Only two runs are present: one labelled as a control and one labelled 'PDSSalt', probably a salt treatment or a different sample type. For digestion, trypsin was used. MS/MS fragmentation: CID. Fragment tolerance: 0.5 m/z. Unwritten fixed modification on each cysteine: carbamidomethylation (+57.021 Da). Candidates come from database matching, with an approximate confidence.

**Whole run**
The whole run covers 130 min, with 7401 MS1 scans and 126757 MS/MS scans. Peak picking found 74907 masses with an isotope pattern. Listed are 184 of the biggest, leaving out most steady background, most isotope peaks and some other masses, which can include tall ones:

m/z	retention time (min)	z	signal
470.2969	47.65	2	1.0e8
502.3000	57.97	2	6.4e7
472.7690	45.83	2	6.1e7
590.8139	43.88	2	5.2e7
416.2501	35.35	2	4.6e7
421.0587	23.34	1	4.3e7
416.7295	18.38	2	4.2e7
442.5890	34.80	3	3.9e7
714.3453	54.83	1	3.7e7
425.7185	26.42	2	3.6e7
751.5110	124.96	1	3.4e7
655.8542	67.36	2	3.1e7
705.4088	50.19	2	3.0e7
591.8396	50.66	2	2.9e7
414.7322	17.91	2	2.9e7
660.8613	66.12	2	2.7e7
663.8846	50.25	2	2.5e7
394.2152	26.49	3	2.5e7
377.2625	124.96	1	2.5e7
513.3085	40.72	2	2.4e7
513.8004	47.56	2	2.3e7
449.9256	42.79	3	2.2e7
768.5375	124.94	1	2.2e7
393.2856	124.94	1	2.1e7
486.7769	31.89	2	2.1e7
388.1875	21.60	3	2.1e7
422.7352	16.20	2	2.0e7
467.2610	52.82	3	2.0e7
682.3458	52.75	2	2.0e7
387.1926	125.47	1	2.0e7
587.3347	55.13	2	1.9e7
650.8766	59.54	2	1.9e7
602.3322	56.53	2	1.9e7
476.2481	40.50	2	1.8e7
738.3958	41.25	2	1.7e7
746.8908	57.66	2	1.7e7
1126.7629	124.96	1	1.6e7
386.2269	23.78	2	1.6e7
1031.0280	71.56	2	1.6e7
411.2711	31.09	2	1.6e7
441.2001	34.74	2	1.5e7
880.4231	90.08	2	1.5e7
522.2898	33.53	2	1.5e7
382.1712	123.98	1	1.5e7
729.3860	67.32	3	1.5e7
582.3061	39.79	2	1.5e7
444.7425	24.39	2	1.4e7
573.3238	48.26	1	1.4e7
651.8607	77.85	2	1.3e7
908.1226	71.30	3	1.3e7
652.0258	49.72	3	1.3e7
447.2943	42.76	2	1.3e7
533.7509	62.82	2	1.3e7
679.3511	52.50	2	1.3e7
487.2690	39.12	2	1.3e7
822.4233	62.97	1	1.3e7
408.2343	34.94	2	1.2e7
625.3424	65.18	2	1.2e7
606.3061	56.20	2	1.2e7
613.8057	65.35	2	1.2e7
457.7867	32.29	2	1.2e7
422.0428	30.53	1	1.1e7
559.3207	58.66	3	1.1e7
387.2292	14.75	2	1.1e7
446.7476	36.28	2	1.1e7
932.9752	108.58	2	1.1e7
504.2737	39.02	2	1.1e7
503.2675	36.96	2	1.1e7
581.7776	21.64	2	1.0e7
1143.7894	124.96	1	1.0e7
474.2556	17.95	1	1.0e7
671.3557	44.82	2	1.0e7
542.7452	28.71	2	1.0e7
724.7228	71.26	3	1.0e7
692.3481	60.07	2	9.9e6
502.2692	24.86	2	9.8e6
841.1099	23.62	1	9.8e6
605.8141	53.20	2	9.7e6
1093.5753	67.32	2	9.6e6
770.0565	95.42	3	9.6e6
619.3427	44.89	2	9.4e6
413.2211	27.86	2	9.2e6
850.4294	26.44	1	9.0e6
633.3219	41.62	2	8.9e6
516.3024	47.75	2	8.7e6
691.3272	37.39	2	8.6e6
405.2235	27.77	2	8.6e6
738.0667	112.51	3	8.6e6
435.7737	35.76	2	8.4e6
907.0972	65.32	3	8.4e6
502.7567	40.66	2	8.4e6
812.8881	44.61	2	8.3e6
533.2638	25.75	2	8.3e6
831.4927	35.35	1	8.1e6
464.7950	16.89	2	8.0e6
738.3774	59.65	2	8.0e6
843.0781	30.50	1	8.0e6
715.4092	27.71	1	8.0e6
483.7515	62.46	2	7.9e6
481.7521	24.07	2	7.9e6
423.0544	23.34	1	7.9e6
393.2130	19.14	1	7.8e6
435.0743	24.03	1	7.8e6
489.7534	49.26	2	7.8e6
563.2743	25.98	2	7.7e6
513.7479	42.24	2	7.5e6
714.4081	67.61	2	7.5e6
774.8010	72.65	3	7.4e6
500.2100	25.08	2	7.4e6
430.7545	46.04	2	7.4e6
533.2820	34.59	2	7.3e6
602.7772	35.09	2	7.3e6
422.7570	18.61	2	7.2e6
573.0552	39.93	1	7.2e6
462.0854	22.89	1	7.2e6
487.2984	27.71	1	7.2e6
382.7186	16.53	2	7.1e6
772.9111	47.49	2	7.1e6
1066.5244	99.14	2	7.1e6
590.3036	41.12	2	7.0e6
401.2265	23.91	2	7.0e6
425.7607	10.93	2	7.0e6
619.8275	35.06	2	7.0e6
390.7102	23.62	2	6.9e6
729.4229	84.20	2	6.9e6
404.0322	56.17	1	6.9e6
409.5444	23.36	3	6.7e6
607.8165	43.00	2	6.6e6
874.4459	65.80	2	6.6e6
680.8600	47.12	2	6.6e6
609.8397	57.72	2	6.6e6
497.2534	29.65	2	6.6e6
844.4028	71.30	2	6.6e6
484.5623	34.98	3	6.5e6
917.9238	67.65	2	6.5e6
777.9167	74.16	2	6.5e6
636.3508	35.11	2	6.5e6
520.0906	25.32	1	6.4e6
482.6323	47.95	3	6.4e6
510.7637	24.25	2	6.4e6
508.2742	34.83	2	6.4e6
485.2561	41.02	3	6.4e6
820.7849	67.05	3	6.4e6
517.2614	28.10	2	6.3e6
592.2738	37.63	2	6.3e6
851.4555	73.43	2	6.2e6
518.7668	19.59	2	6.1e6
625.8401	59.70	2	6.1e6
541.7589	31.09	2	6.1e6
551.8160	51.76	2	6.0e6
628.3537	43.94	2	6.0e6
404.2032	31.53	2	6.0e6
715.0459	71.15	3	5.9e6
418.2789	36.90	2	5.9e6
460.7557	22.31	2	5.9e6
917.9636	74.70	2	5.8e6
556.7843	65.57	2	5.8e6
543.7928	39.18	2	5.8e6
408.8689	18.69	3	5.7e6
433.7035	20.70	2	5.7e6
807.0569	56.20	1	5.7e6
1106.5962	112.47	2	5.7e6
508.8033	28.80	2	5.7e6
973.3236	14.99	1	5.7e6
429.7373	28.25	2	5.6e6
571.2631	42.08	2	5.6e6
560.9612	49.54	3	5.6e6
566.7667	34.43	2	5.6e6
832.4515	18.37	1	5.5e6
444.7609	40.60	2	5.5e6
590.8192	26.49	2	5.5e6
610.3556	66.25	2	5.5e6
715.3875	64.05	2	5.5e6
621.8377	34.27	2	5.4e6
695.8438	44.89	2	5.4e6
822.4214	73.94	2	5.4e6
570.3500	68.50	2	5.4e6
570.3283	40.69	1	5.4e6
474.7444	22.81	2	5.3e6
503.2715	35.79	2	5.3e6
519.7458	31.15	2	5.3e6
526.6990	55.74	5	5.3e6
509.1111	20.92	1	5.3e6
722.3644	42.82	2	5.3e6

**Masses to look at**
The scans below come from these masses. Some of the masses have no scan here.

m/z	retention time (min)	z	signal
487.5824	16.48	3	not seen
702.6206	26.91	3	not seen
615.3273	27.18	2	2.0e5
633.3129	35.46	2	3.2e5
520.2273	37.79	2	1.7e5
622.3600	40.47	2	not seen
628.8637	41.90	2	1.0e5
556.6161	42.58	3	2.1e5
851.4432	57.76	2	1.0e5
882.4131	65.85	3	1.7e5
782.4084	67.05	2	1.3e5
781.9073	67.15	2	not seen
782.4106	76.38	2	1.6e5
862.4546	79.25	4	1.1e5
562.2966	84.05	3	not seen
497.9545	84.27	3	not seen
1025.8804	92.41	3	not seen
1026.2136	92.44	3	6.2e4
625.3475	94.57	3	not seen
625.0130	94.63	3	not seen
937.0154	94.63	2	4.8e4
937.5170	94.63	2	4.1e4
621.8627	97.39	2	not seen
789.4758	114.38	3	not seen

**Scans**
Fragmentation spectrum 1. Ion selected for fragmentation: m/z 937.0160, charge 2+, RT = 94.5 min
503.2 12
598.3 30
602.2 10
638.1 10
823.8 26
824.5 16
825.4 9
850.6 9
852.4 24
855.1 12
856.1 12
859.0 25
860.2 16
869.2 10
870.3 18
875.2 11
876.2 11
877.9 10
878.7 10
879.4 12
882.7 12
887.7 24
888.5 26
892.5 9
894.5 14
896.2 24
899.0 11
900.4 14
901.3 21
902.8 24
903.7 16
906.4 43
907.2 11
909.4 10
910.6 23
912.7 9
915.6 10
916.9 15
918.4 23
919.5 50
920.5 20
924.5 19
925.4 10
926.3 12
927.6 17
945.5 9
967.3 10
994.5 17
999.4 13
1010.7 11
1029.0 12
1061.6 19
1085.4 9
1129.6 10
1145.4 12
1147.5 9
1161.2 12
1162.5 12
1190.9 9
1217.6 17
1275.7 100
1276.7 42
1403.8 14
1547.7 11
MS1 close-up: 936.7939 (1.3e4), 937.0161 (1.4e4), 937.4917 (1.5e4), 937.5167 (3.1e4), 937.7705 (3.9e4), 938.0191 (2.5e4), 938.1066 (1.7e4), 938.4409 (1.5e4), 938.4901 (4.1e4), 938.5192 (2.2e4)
Peak assignments: y8 at 994.5; y11 +PLA at 1275.7; y13 +GA at 1403.8; y15 +SG at 1547.7; b7 at 598.3; b10 +PLA at 879.4; b11 +M at 1010.7; y11 iso1 at 1276.7
Top hit: IIVSGGAPLAMAVEEFLR (prob. 90%)

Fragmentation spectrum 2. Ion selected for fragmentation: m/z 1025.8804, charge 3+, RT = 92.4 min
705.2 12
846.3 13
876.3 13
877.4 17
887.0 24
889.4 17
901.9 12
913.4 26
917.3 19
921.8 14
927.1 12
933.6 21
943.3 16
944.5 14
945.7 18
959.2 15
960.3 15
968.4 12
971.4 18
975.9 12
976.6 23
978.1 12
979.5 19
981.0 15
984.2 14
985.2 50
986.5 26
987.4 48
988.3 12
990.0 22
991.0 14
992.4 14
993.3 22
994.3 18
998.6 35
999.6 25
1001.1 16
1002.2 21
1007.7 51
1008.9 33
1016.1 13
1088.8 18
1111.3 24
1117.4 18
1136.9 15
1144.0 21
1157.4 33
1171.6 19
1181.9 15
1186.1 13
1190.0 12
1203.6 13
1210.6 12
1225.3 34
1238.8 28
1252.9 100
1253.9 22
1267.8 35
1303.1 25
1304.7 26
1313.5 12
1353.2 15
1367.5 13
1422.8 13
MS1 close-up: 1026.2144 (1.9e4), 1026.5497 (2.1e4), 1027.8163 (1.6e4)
Peak assignments: y7 at 705.2; y12 at 1203.6; y13 +T at 1304.7; y17++ at 876.3; y23++ at 1190.0; b9 at 979.5; b22++ at 1186.1
Top hit: ILDILEGKPDMVIGNYTDGNLVASLLSSK (prob. 90%)

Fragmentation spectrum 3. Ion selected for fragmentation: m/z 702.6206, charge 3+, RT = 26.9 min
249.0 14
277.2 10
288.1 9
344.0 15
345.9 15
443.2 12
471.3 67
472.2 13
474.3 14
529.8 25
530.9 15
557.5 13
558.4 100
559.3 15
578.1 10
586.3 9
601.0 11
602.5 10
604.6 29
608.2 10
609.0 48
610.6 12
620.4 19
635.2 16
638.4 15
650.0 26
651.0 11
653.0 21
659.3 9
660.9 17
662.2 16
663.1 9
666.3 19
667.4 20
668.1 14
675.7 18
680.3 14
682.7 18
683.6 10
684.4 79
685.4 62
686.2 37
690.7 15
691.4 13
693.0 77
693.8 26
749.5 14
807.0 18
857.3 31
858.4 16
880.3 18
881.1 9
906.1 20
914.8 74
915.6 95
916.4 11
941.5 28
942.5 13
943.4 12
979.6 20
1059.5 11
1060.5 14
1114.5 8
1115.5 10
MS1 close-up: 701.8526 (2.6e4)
Peak assignments: y8 at 941.5; y8++ at 471.3; y10++ +NV at 578.1; y11++ +D at 635.2; y13++ +NN at 749.5; y14++ +D at 807.0; y15++ +T at 857.3; y16++ +D at 914.8; y17++ +E at 979.6; b2 +FE at 277.2; b5 +DTD at 608.2; y8 iso1 at 942.5
Top hit: FEDTDNNDNVPDESHSNR via the M+1 peak (prob. 90%)

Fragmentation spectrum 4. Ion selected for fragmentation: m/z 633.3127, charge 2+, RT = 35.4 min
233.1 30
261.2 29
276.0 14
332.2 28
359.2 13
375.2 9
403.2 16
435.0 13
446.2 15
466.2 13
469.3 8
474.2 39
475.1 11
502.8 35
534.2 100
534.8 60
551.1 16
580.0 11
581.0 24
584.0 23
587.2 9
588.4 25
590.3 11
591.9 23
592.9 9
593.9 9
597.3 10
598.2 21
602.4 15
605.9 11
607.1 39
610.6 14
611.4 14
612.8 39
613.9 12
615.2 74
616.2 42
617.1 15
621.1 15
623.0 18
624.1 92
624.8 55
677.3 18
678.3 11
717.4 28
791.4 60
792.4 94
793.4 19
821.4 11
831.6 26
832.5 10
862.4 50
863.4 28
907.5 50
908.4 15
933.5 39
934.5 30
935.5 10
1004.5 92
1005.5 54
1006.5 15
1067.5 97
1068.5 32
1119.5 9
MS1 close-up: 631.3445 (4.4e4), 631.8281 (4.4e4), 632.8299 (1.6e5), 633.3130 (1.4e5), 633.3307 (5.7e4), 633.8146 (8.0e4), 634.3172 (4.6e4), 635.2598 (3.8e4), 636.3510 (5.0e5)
Peak assignments: y2 +NK at 261.2; y3 +A at 332.2; y7 at 792.4; y8 +D at 907.5; y9 +C at 1067.5; y9++ at 534.2; y10++ +V at 584.0; b3 +VVC at 359.2; b4 +D at 474.2; b7 +PSY at 821.4; b10 +LAN at 1119.5; a4 at 446.2; parent-H2O++ at 624.1; b4 iso1 at 475.1; y7 iso1 at 793.4; y8 iso1 at 908.4; y9 iso1 at 1068.5
Top hit: VVCDPSYLANK (prob. 99%)

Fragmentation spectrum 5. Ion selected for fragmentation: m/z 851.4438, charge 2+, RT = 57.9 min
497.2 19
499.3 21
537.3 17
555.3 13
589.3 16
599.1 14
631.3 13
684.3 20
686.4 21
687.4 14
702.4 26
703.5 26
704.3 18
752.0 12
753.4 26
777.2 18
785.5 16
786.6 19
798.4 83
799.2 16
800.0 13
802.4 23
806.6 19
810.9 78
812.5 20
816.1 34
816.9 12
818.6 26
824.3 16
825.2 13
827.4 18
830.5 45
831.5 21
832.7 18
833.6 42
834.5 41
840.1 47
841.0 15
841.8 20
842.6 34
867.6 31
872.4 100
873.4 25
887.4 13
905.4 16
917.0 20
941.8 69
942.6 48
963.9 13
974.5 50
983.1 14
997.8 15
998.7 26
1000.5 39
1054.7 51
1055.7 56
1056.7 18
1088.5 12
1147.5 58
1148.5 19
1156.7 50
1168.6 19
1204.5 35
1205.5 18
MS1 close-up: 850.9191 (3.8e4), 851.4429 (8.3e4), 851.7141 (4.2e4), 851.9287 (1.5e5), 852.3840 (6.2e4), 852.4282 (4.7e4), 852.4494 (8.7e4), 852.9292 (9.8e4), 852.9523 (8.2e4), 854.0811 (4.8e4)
Peak assignments: y8 at 704.3; y10 +PA at 872.4; y11 +Q at 1000.5; y12 +F at 1147.5; b6 at 555.3; b7 +F at 702.4; b8 +Q at 830.5; b10 +PA at 998.7; b6-H2O at 537.3; b7-H2O at 684.3; b8-H2O at 812.5; a8 at 802.4; parent-H2O++ at 842.6; b8 iso1 at 831.5; y10 iso1 at 873.4; y12 iso1 at 1148.5
Top hit: GTVALLFQPAEEGGGGAK (prob. 90%)

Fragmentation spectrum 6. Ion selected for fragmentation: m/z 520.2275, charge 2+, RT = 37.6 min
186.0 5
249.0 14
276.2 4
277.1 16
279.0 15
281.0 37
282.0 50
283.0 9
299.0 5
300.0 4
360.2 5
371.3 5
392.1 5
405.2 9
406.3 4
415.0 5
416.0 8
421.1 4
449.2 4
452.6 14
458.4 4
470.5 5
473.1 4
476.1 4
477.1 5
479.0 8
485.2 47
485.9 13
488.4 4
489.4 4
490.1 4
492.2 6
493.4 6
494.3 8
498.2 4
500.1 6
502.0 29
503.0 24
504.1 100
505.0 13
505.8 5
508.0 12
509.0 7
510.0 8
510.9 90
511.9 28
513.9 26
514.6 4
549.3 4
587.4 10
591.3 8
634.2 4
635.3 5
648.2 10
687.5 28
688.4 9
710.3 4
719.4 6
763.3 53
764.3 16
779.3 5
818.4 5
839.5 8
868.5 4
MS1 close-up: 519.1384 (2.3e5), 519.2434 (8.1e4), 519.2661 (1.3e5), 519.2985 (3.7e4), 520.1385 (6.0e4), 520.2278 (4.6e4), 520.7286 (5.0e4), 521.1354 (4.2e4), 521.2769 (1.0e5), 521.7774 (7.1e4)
Peak assignments: y2 +TR at 276.2; y3 +E at 405.2; y4 +W at 591.3; y5 +G at 648.2; y6 +D at 763.3; b2 +FE at 277.1; b3 +D at 392.1; b4 +G at 449.2; b5 +W at 635.3; a2 at 249.0; a4 at 421.1; parent-H2O++ at 510.9
Top hit: FEDGWETR (prob. 99%)

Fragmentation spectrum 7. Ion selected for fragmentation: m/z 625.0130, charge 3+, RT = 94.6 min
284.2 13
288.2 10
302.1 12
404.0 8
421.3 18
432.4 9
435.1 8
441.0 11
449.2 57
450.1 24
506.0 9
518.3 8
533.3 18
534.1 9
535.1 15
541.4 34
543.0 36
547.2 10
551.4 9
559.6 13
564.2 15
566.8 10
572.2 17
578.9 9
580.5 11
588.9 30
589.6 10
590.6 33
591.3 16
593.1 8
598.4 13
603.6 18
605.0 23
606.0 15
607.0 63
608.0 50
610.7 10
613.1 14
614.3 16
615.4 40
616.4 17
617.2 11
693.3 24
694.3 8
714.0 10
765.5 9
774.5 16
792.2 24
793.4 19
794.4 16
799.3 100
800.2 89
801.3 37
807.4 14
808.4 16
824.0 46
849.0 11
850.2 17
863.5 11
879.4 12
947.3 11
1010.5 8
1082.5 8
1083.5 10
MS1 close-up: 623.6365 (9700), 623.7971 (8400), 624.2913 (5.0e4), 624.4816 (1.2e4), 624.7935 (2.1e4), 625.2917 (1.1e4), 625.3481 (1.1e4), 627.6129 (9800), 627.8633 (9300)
Same neutral mass as scan 1, at another charge and at about the same time. The peaks in common include that scan's b7, b10 and b11.
Peak assignments: y2 +LR at 288.2; y3 +F at 435.1; y4 +E at 564.2; y5 +E at 693.3; y6 +V at 792.2; y7 +A at 863.5; y9++ +AM at 533.3; y15++ at 774.5; y16++ +V at 824.0; b7 at 598.4; b9 +PL at 808.4; b10 +A at 879.4; b11 +M at 1010.5; b11++ at 506.0; b12++ +A at 541.4; b13++ +V at 590.6; b16++ +EEF at 793.4; b17++ +L at 850.2; y4-NH3 at 547.2; y5 iso1 at 694.3
Top hit: IIVSGGAPLAMAVEEFLR (prob. 99%)

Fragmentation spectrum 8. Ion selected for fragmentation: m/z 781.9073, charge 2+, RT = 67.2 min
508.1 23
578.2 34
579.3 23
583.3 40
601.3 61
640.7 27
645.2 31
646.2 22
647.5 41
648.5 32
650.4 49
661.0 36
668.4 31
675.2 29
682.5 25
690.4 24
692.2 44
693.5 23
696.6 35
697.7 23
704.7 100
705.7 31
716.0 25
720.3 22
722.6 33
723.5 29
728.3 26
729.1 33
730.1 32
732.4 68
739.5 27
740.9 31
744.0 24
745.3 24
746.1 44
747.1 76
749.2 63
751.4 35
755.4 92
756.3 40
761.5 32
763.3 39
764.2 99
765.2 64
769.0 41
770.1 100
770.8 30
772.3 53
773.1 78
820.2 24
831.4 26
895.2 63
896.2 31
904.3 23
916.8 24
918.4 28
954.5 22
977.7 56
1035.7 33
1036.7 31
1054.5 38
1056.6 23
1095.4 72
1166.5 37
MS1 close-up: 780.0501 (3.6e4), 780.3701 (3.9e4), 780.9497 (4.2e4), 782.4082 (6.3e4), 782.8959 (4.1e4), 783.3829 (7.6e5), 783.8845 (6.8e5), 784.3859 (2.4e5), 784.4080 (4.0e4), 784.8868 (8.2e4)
Peak assignments: y5 at 645.2; y6 +S at 732.4; y7 +Y at 895.2; y9 +SL at 1095.4; y10 +A at 1166.5; b7 at 668.4; b8 +Y at 831.4; b9 +S at 918.4; parent-H2O++ at 773.1; y7 iso1 at 896.2
Top hit: AVLIASLYSGYYDK (prob. 99%)

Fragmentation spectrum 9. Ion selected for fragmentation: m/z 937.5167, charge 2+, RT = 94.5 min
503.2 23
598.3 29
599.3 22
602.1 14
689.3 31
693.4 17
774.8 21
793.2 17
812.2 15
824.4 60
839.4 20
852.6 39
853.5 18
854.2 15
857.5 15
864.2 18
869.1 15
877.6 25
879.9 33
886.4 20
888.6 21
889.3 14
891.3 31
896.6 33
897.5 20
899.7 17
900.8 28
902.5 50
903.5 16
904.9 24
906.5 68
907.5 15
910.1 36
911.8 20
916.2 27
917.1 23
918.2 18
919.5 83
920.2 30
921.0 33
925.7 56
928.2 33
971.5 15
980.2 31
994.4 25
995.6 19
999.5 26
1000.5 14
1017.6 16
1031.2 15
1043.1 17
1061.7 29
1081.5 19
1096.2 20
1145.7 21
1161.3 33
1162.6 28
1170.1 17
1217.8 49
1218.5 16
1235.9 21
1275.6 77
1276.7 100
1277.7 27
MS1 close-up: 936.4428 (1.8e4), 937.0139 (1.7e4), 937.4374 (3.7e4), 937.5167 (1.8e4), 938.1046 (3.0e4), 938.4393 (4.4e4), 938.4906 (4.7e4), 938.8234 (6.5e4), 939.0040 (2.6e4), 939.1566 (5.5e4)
Peak assignments: nothing assigned
Top hit: none found

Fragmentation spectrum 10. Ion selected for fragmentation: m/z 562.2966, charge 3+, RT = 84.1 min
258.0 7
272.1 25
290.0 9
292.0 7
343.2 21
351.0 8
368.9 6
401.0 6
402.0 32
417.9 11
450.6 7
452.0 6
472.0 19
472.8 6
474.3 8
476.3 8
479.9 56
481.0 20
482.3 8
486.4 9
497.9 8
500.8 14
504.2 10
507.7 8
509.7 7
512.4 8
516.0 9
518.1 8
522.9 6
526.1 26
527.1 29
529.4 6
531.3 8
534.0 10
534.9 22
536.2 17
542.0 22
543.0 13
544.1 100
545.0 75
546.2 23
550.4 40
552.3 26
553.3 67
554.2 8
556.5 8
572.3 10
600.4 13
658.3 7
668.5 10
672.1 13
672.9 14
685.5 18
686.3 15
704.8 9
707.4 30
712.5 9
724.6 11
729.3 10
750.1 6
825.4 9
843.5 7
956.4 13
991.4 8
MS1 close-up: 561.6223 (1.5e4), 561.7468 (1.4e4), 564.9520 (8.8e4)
Peak assignments: y2 +PR at 272.1; y3 +A at 343.2; y4 +E at 472.0; y5 +Q at 600.4; y6 +E at 729.3; y9++ +SAL at 500.8; b5 at 572.3; b6 +I at 685.5; b8 +SA at 843.5; b9 +L at 956.4; b12++ +EQE at 672.1; b13++ +A at 707.4; parent-H2O+++ at 556.5
Top hit: TVEEIISALEQEAPR (prob. 90%)

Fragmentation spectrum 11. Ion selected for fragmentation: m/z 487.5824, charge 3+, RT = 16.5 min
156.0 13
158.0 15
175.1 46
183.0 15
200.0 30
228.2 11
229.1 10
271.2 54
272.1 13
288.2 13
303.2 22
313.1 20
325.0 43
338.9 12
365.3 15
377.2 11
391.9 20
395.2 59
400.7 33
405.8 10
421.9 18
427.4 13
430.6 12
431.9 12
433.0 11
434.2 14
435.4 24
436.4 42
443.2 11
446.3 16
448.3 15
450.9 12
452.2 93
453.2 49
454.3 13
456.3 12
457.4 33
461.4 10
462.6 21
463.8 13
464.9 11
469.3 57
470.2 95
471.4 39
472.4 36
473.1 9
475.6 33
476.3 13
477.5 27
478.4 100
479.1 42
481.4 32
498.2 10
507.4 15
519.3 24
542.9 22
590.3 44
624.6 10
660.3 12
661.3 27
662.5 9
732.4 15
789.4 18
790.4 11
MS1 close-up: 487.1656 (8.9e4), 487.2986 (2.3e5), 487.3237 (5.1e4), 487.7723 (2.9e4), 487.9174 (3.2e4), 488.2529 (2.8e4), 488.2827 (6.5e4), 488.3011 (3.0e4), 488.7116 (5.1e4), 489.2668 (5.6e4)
Peak assignments: y3 +TEK at 377.2; y4 +A at 448.3; y5 +A at 519.3; y6 +A at 590.3; y7 +A at 661.3; y8 +A at 732.4; y9++ +Q at 430.6; b4 at 473.1; b7++ +AGQ at 365.3; b8++ +A at 400.7; b9++ +A at 436.4; b11++ +AA at 507.4; b12++ +A at 542.9; y7 iso1 at 662.5
Top hit: NKETAGQAAAAATEK (prob. 99%)

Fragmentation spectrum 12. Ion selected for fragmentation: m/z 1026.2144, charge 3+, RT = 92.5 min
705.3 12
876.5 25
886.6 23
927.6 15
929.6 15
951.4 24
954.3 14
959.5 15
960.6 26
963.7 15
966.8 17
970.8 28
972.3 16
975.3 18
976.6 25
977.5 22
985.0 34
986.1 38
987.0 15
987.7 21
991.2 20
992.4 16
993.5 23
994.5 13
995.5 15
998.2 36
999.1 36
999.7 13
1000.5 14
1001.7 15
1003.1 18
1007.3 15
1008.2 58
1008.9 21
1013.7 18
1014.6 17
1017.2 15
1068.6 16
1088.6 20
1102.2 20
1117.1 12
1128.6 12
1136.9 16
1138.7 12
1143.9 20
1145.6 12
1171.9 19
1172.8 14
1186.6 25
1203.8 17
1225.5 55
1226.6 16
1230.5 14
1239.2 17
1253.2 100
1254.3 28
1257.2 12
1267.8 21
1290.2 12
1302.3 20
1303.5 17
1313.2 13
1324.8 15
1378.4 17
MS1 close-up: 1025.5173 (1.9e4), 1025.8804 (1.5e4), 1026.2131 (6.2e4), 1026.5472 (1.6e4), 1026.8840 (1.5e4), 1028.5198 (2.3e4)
Peak assignments: y7 at 705.3; y11 at 1088.6; y12 +D at 1203.8; y17++ at 876.5; b11 at 1225.5; b12 +V at 1324.8; b16++ at 886.6; b21++ at 1136.9; b26++ at 1378.4; b11 iso1 at 1226.6
Top hit: ILDILEGKPDMVIGNYTDGNLVASLLSSK via the M+1 peak (prob. 75%)

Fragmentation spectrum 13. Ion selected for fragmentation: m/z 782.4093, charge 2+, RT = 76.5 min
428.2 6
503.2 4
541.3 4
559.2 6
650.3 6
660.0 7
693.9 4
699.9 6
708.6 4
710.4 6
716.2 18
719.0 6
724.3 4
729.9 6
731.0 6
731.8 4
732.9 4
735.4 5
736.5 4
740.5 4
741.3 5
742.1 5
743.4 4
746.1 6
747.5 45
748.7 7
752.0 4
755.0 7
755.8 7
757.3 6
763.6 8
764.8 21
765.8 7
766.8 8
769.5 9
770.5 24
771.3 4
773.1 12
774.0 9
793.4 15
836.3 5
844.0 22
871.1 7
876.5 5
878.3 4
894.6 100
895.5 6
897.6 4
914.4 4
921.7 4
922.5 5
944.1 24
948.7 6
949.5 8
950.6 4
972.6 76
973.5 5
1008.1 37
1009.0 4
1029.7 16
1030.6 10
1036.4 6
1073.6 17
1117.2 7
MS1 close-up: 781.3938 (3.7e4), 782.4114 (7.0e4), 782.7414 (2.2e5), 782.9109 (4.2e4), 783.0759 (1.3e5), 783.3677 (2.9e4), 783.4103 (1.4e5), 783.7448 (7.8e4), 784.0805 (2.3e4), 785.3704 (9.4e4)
Peak assignments: y5 at 650.3; y6 +W at 836.3; y7 +L at 949.5; y8 +S at 1036.4; b8 at 914.4; b7-H2O at 710.4; y7 iso1 at 950.6
Top hit: IATELSLWQEAFR (prob. 90%)

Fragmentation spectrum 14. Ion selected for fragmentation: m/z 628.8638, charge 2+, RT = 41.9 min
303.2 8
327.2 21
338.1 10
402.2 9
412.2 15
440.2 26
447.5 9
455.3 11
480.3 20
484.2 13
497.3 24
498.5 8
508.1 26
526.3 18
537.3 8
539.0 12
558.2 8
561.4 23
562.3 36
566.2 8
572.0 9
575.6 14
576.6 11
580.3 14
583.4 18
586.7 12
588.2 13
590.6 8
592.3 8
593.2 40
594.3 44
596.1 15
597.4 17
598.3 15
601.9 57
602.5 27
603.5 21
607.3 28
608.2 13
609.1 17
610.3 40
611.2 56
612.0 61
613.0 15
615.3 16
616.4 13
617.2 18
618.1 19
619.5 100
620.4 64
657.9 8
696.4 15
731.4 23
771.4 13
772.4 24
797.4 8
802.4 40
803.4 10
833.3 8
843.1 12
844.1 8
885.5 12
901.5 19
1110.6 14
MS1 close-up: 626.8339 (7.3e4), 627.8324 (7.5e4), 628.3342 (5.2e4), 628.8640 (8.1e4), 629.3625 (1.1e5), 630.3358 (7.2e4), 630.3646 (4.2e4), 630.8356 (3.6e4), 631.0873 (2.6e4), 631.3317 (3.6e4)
Peak assignments: y5 at 561.4; y7 +VA at 731.4; y8 +A at 802.4; y9 +V at 901.5; b4 at 455.3; b5 +A at 526.3; b7 +VA at 696.4; b11 at 1110.6; y6-NH3 at 615.3; b3-H2O at 338.1; b6-H2O at 607.3; y10++ or b5-H2O at 508.1; parent-H2O++ at 619.5; b6-H2O iso1 at 608.2; y8 iso1 at 803.4
Top hit: EIIVAVANSNVK (prob. 90%)

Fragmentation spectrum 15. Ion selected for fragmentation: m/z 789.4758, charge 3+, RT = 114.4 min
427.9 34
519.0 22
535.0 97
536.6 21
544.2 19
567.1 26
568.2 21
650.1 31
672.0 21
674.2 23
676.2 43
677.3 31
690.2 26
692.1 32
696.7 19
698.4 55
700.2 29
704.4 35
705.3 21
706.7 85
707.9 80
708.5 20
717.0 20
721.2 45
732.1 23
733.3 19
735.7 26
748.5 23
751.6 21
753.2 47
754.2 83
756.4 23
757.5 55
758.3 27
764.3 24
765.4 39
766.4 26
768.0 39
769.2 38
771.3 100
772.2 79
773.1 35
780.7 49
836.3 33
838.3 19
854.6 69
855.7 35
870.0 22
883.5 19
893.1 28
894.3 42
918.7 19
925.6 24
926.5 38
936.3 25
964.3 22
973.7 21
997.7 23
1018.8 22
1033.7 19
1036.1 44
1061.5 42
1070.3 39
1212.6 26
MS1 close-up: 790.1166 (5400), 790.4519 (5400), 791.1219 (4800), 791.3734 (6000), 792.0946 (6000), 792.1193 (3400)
Peak assignments: y7 at 757.5; y8 +P at 854.6; y8++ at 427.9; y9 +A at 925.6; y17++ at 836.3; y22++ at 1070.3; b5 at 536.6; b8 +ASA at 765.4; b13++ at 650.1; b15++ +AA at 721.2; b16++ +A at 756.4; y8 iso1 at 855.7
Top hit: LLPVLASALEFGSAAAPALTVLLK via the M+1 peak (prob. 90%)

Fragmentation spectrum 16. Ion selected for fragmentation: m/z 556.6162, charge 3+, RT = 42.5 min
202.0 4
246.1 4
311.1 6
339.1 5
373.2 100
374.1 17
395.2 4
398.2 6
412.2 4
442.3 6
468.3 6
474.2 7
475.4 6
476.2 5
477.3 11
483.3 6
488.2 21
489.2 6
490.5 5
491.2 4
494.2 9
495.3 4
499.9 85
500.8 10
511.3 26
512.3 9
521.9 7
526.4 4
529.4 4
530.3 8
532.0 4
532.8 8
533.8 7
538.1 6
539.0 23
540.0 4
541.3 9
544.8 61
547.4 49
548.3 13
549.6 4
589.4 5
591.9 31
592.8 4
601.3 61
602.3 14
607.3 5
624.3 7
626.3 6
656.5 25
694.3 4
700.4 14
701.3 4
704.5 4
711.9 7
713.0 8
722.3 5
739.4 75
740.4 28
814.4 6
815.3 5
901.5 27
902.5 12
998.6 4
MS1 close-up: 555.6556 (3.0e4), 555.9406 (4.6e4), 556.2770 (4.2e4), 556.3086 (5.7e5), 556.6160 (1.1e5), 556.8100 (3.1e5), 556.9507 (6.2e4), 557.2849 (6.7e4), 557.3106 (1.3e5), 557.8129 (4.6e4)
Peak assignments: y2 +AR at 246.1; y4 +ID at 474.2; y10++ at 591.9; y11++ +E at 656.5; y12++ +I at 713.0; b12++ at 711.9; b3-H2O at 339.1; b8++ or y8++ at 477.3; y9++ or b9++ at 541.3
Top hit: ENIETQTHQLIDAR (prob. 90%)

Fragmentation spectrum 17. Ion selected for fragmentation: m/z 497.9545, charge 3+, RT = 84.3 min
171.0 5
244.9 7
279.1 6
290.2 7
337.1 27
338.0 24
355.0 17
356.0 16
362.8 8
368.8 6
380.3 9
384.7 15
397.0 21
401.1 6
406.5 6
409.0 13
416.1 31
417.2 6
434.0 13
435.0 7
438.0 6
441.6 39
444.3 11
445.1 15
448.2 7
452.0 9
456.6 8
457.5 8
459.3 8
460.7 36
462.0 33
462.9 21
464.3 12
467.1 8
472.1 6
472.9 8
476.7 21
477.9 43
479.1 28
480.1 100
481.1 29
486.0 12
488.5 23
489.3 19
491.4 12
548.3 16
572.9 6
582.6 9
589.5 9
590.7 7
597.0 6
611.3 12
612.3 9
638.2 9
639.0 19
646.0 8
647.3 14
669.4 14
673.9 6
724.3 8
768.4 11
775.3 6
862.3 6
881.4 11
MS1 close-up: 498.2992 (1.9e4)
Peak assignments: y5 at 611.3; y6 +I at 724.3; y6++ at 362.8; y8++ +EV at 476.7; y11++ +MPL at 647.3; b6 at 669.4; b7 +V at 768.4; b7++ at 384.7; b8 +I at 881.4; b8++ at 441.6; b10++ +LT at 548.3; y3-NH3 at 380.3; y10-H2O++ at 572.9; a2 at 171.0
Top hit: VVMPLEVILTSYK (prob. 99%)

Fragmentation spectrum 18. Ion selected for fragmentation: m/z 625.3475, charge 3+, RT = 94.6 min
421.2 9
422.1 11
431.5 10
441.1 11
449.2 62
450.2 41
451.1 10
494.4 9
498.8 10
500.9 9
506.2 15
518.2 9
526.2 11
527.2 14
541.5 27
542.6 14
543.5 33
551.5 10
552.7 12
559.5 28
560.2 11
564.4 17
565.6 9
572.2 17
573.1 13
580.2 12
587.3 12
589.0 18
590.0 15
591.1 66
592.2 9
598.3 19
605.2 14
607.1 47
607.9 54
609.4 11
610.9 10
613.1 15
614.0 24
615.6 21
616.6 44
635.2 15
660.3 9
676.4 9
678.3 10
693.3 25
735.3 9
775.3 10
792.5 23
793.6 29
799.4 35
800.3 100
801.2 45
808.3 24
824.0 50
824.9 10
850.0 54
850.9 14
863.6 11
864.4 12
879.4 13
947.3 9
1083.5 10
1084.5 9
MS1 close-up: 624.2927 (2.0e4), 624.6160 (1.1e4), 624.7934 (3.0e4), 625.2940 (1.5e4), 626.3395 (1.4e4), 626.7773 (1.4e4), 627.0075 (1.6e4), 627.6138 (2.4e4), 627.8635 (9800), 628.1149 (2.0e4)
Peak assignments: y4 at 564.4; y5 +E at 693.3; y6 +V at 792.5; y7 +A at 863.6; y16++ at 824.0; b6 at 527.2; b7 +A at 598.3; b10 +PLA at 879.4; b12++ +MA at 541.5; b13++ +V at 591.1; b16++ +EEF at 793.6; b17++ +L at 850.0
Top hit: IIVSGGAPLAMAVEEFLR via the M+1 peak (prob. 90%)

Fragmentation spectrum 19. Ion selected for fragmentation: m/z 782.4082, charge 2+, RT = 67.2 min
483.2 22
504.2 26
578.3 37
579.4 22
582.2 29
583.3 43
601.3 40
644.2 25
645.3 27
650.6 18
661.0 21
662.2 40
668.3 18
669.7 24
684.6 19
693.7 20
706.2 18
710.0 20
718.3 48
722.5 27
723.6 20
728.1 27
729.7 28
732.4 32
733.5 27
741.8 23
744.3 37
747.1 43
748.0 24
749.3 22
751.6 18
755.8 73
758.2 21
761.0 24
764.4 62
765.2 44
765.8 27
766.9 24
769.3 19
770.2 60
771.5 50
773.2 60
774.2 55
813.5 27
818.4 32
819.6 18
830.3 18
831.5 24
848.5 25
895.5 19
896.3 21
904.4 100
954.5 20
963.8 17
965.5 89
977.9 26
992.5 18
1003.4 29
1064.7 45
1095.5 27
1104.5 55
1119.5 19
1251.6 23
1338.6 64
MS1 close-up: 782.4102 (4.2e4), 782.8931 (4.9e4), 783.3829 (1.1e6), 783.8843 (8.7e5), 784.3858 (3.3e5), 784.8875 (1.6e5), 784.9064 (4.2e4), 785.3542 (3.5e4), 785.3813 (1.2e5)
Peak assignments: y5 at 645.3; y6 +S at 732.4; y7 +Y at 895.5; y9 +SL at 1095.5; b7 at 668.3; b8 +Y at 831.5; b7-H2O at 650.6; b8-H2O at 813.5; parent-H2O++ at 773.2
Top hit: AVLIASLYSGYYDK via the M+1 peak (prob. 45%)

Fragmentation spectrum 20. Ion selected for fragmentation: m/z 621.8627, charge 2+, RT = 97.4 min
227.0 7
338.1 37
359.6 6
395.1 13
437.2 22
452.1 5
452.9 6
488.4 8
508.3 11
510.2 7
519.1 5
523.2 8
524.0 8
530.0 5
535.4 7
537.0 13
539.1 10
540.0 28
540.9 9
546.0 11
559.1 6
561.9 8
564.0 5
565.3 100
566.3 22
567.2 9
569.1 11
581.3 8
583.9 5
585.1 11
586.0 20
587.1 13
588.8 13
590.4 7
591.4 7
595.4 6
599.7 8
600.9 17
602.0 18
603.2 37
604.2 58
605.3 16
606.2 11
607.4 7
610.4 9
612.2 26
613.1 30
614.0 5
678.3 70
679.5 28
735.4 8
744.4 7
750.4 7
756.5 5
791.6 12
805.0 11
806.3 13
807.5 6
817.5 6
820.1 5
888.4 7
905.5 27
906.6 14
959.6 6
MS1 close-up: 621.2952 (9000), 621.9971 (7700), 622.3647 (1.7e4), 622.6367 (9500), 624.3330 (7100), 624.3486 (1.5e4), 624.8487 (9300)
Peak assignments: y2 +YR at 338.1; y3 +V at 437.2; y4 +A at 508.3; y5 +G at 565.3; y6 +L at 678.3; b4 at 452.1; b7 +ILG at 735.4; b8 +A at 806.3; y8 or b9 at 905.5; parent-H2O++ at 613.1; y6 iso1 at 679.5; b8 iso1 at 807.5
Top hit: [-17.0265]-QLLNILGAVYR (prob. 99%)

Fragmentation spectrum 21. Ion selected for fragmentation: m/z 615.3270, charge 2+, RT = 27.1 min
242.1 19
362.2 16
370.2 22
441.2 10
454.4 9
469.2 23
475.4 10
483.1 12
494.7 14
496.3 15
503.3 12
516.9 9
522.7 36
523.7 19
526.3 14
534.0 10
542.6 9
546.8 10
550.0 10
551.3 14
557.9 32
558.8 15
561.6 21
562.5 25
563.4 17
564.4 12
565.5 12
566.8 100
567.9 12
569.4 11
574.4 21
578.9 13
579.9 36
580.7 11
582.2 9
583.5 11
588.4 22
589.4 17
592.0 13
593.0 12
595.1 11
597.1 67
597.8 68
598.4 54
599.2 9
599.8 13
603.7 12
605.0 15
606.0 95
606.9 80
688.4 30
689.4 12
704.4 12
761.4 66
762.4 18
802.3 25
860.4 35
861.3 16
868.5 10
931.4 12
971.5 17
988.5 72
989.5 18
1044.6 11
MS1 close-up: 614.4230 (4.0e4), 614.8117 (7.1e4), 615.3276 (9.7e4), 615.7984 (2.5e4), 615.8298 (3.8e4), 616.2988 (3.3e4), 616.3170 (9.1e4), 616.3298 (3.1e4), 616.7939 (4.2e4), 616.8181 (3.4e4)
Peak assignments: y3 +SQK at 362.2; y6 +DNL at 704.4; y7 +G at 761.4; y8 +V at 860.4; y9 +Q at 988.5; y9++ at 494.7; b2 +LQ at 242.1; b3 +Q at 370.2; b4 +V at 469.2; b5 +G at 526.3; b8 +DNL at 868.5; a4 at 441.2; parent-H2O++ at 606.0; y7 iso1 at 762.4; y8 iso1 at 861.3; y9 iso1 at 989.5
Top hit: LQQVGDNLSQK (prob. 99%)

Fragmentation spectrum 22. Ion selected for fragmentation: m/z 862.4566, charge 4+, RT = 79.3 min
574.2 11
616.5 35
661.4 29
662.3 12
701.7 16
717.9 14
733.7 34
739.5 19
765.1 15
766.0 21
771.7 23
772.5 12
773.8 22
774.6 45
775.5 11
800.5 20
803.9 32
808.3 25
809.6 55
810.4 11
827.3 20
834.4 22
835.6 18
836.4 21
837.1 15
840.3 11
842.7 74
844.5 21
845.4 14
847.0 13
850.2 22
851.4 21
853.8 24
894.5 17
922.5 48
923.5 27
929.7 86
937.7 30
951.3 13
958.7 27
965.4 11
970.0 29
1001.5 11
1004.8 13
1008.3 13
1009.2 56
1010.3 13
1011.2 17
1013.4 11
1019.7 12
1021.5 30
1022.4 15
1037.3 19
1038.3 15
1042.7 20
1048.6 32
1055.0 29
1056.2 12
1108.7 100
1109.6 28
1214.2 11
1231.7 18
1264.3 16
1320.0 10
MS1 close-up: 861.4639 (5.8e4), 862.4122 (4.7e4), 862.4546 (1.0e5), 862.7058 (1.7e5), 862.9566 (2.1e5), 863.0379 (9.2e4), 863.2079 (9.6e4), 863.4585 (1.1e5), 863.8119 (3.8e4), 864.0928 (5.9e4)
Peak assignments: y6 at 574.2; y7 +S at 661.4; y8 +F at 808.3; y9 +N at 922.5; y10 +V at 1021.5; y12 +PL at 1231.7; y12++ at 616.5; b17++ at 894.5; b18++ +L at 951.3; b19++ +N at 1008.3; b21++ +SN at 1108.7; b23+++ +PL at 809.6; b24+++ +V at 842.7; b26+++ +NF at 929.7; b30+++ at 1048.6; y7 iso1 at 662.3; y9 iso1 at 923.5; y10 iso1 at 1022.4
Top hit: AELQYLHPHLGIN[+0.9840]GSVGLNSNPLVNFSGVIGTK (prob. 60%) / AELQYLHPHLGINGSVGLN[+0.9840]SNPLVNFSGVIGTK (prob. 5%)

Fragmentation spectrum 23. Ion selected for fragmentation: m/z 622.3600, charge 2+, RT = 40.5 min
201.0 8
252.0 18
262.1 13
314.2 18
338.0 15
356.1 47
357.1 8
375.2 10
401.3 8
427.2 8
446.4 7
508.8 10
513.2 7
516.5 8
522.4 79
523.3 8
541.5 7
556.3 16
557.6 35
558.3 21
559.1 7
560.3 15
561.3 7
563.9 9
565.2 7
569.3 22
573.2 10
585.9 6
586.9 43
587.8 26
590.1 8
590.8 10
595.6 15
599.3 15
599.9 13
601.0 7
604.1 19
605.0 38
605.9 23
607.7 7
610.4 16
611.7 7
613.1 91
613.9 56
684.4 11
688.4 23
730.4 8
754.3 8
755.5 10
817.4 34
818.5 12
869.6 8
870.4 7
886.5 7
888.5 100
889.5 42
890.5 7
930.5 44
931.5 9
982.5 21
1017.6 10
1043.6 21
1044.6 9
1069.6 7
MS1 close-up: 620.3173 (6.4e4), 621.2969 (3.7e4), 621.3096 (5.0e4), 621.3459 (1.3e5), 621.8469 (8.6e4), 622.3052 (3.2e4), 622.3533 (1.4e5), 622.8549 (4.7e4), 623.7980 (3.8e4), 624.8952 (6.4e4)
Peak assignments: y2 +SR at 262.1; y3 +I at 375.2; y4 +A at 446.4; y5 +N at 560.3; y6 +Q at 688.4; y7 +E at 817.4; y8 +L at 930.5; y9 +I at 1043.6; y9++ at 522.4; b2 +TV at 201.0; b3 +I at 314.2; b4 +L at 427.2; b5 +E at 556.3; b6 +Q at 684.4; b8 +NA at 869.6; b9 +I at 982.5; b10 +S at 1069.6; parent-H2O++ at 613.1; y5 iso1 at 561.3; y7 iso1 at 818.5; y8 iso1 at 931.5; y9 iso1 at 1044.6
Top hit: TVILEQNAISR (prob. 90%)

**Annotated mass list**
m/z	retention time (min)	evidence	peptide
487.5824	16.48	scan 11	NKETAGQAAAAATEK
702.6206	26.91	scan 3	FEDTDNNDNVPDESHSNR via the M+1 peak
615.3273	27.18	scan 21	LQQVGDNLSQK
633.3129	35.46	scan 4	VVCDPSYLANK
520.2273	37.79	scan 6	FEDGWETR
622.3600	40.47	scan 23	TVILEQNAISR
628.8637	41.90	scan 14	EIIVAVANSNVK
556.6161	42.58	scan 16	ENIETQTHQLIDAR
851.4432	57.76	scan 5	GTVALLFQPAEEGGGGAK
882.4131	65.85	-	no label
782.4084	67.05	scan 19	AVLIASLYSGYYDK via the M+1 peak (only a guess)
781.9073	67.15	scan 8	AVLIASLYSGYYDK
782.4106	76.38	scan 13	IATELSLWQEAFR
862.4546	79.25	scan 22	AELQYLHPHLGIN[+0.9840]GSVGLNSNPLVNFSGVIGTK (uncertain)
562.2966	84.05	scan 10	TVEEIISALEQEAPR
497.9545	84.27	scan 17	VVMPLEVILTSYK
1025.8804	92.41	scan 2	ILDILEGKPDMVIGNYTDGNLVASLLSSK
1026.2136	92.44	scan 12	ILDILEGKPDMVIGNYTDGNLVASLLSSK via the M+1 peak (uncertain)
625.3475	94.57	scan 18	IIVSGGAPLAMAVEEFLR via the M+1 peak
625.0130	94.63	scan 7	IIVSGGAPLAMAVEEFLR
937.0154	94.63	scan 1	IIVSGGAPLAMAVEEFLR
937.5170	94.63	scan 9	no label
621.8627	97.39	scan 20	[-17.0265]-QLLNILGAVYR
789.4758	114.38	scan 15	LLPVLASALEFGSAAAPALTVLLK via the M+1 peak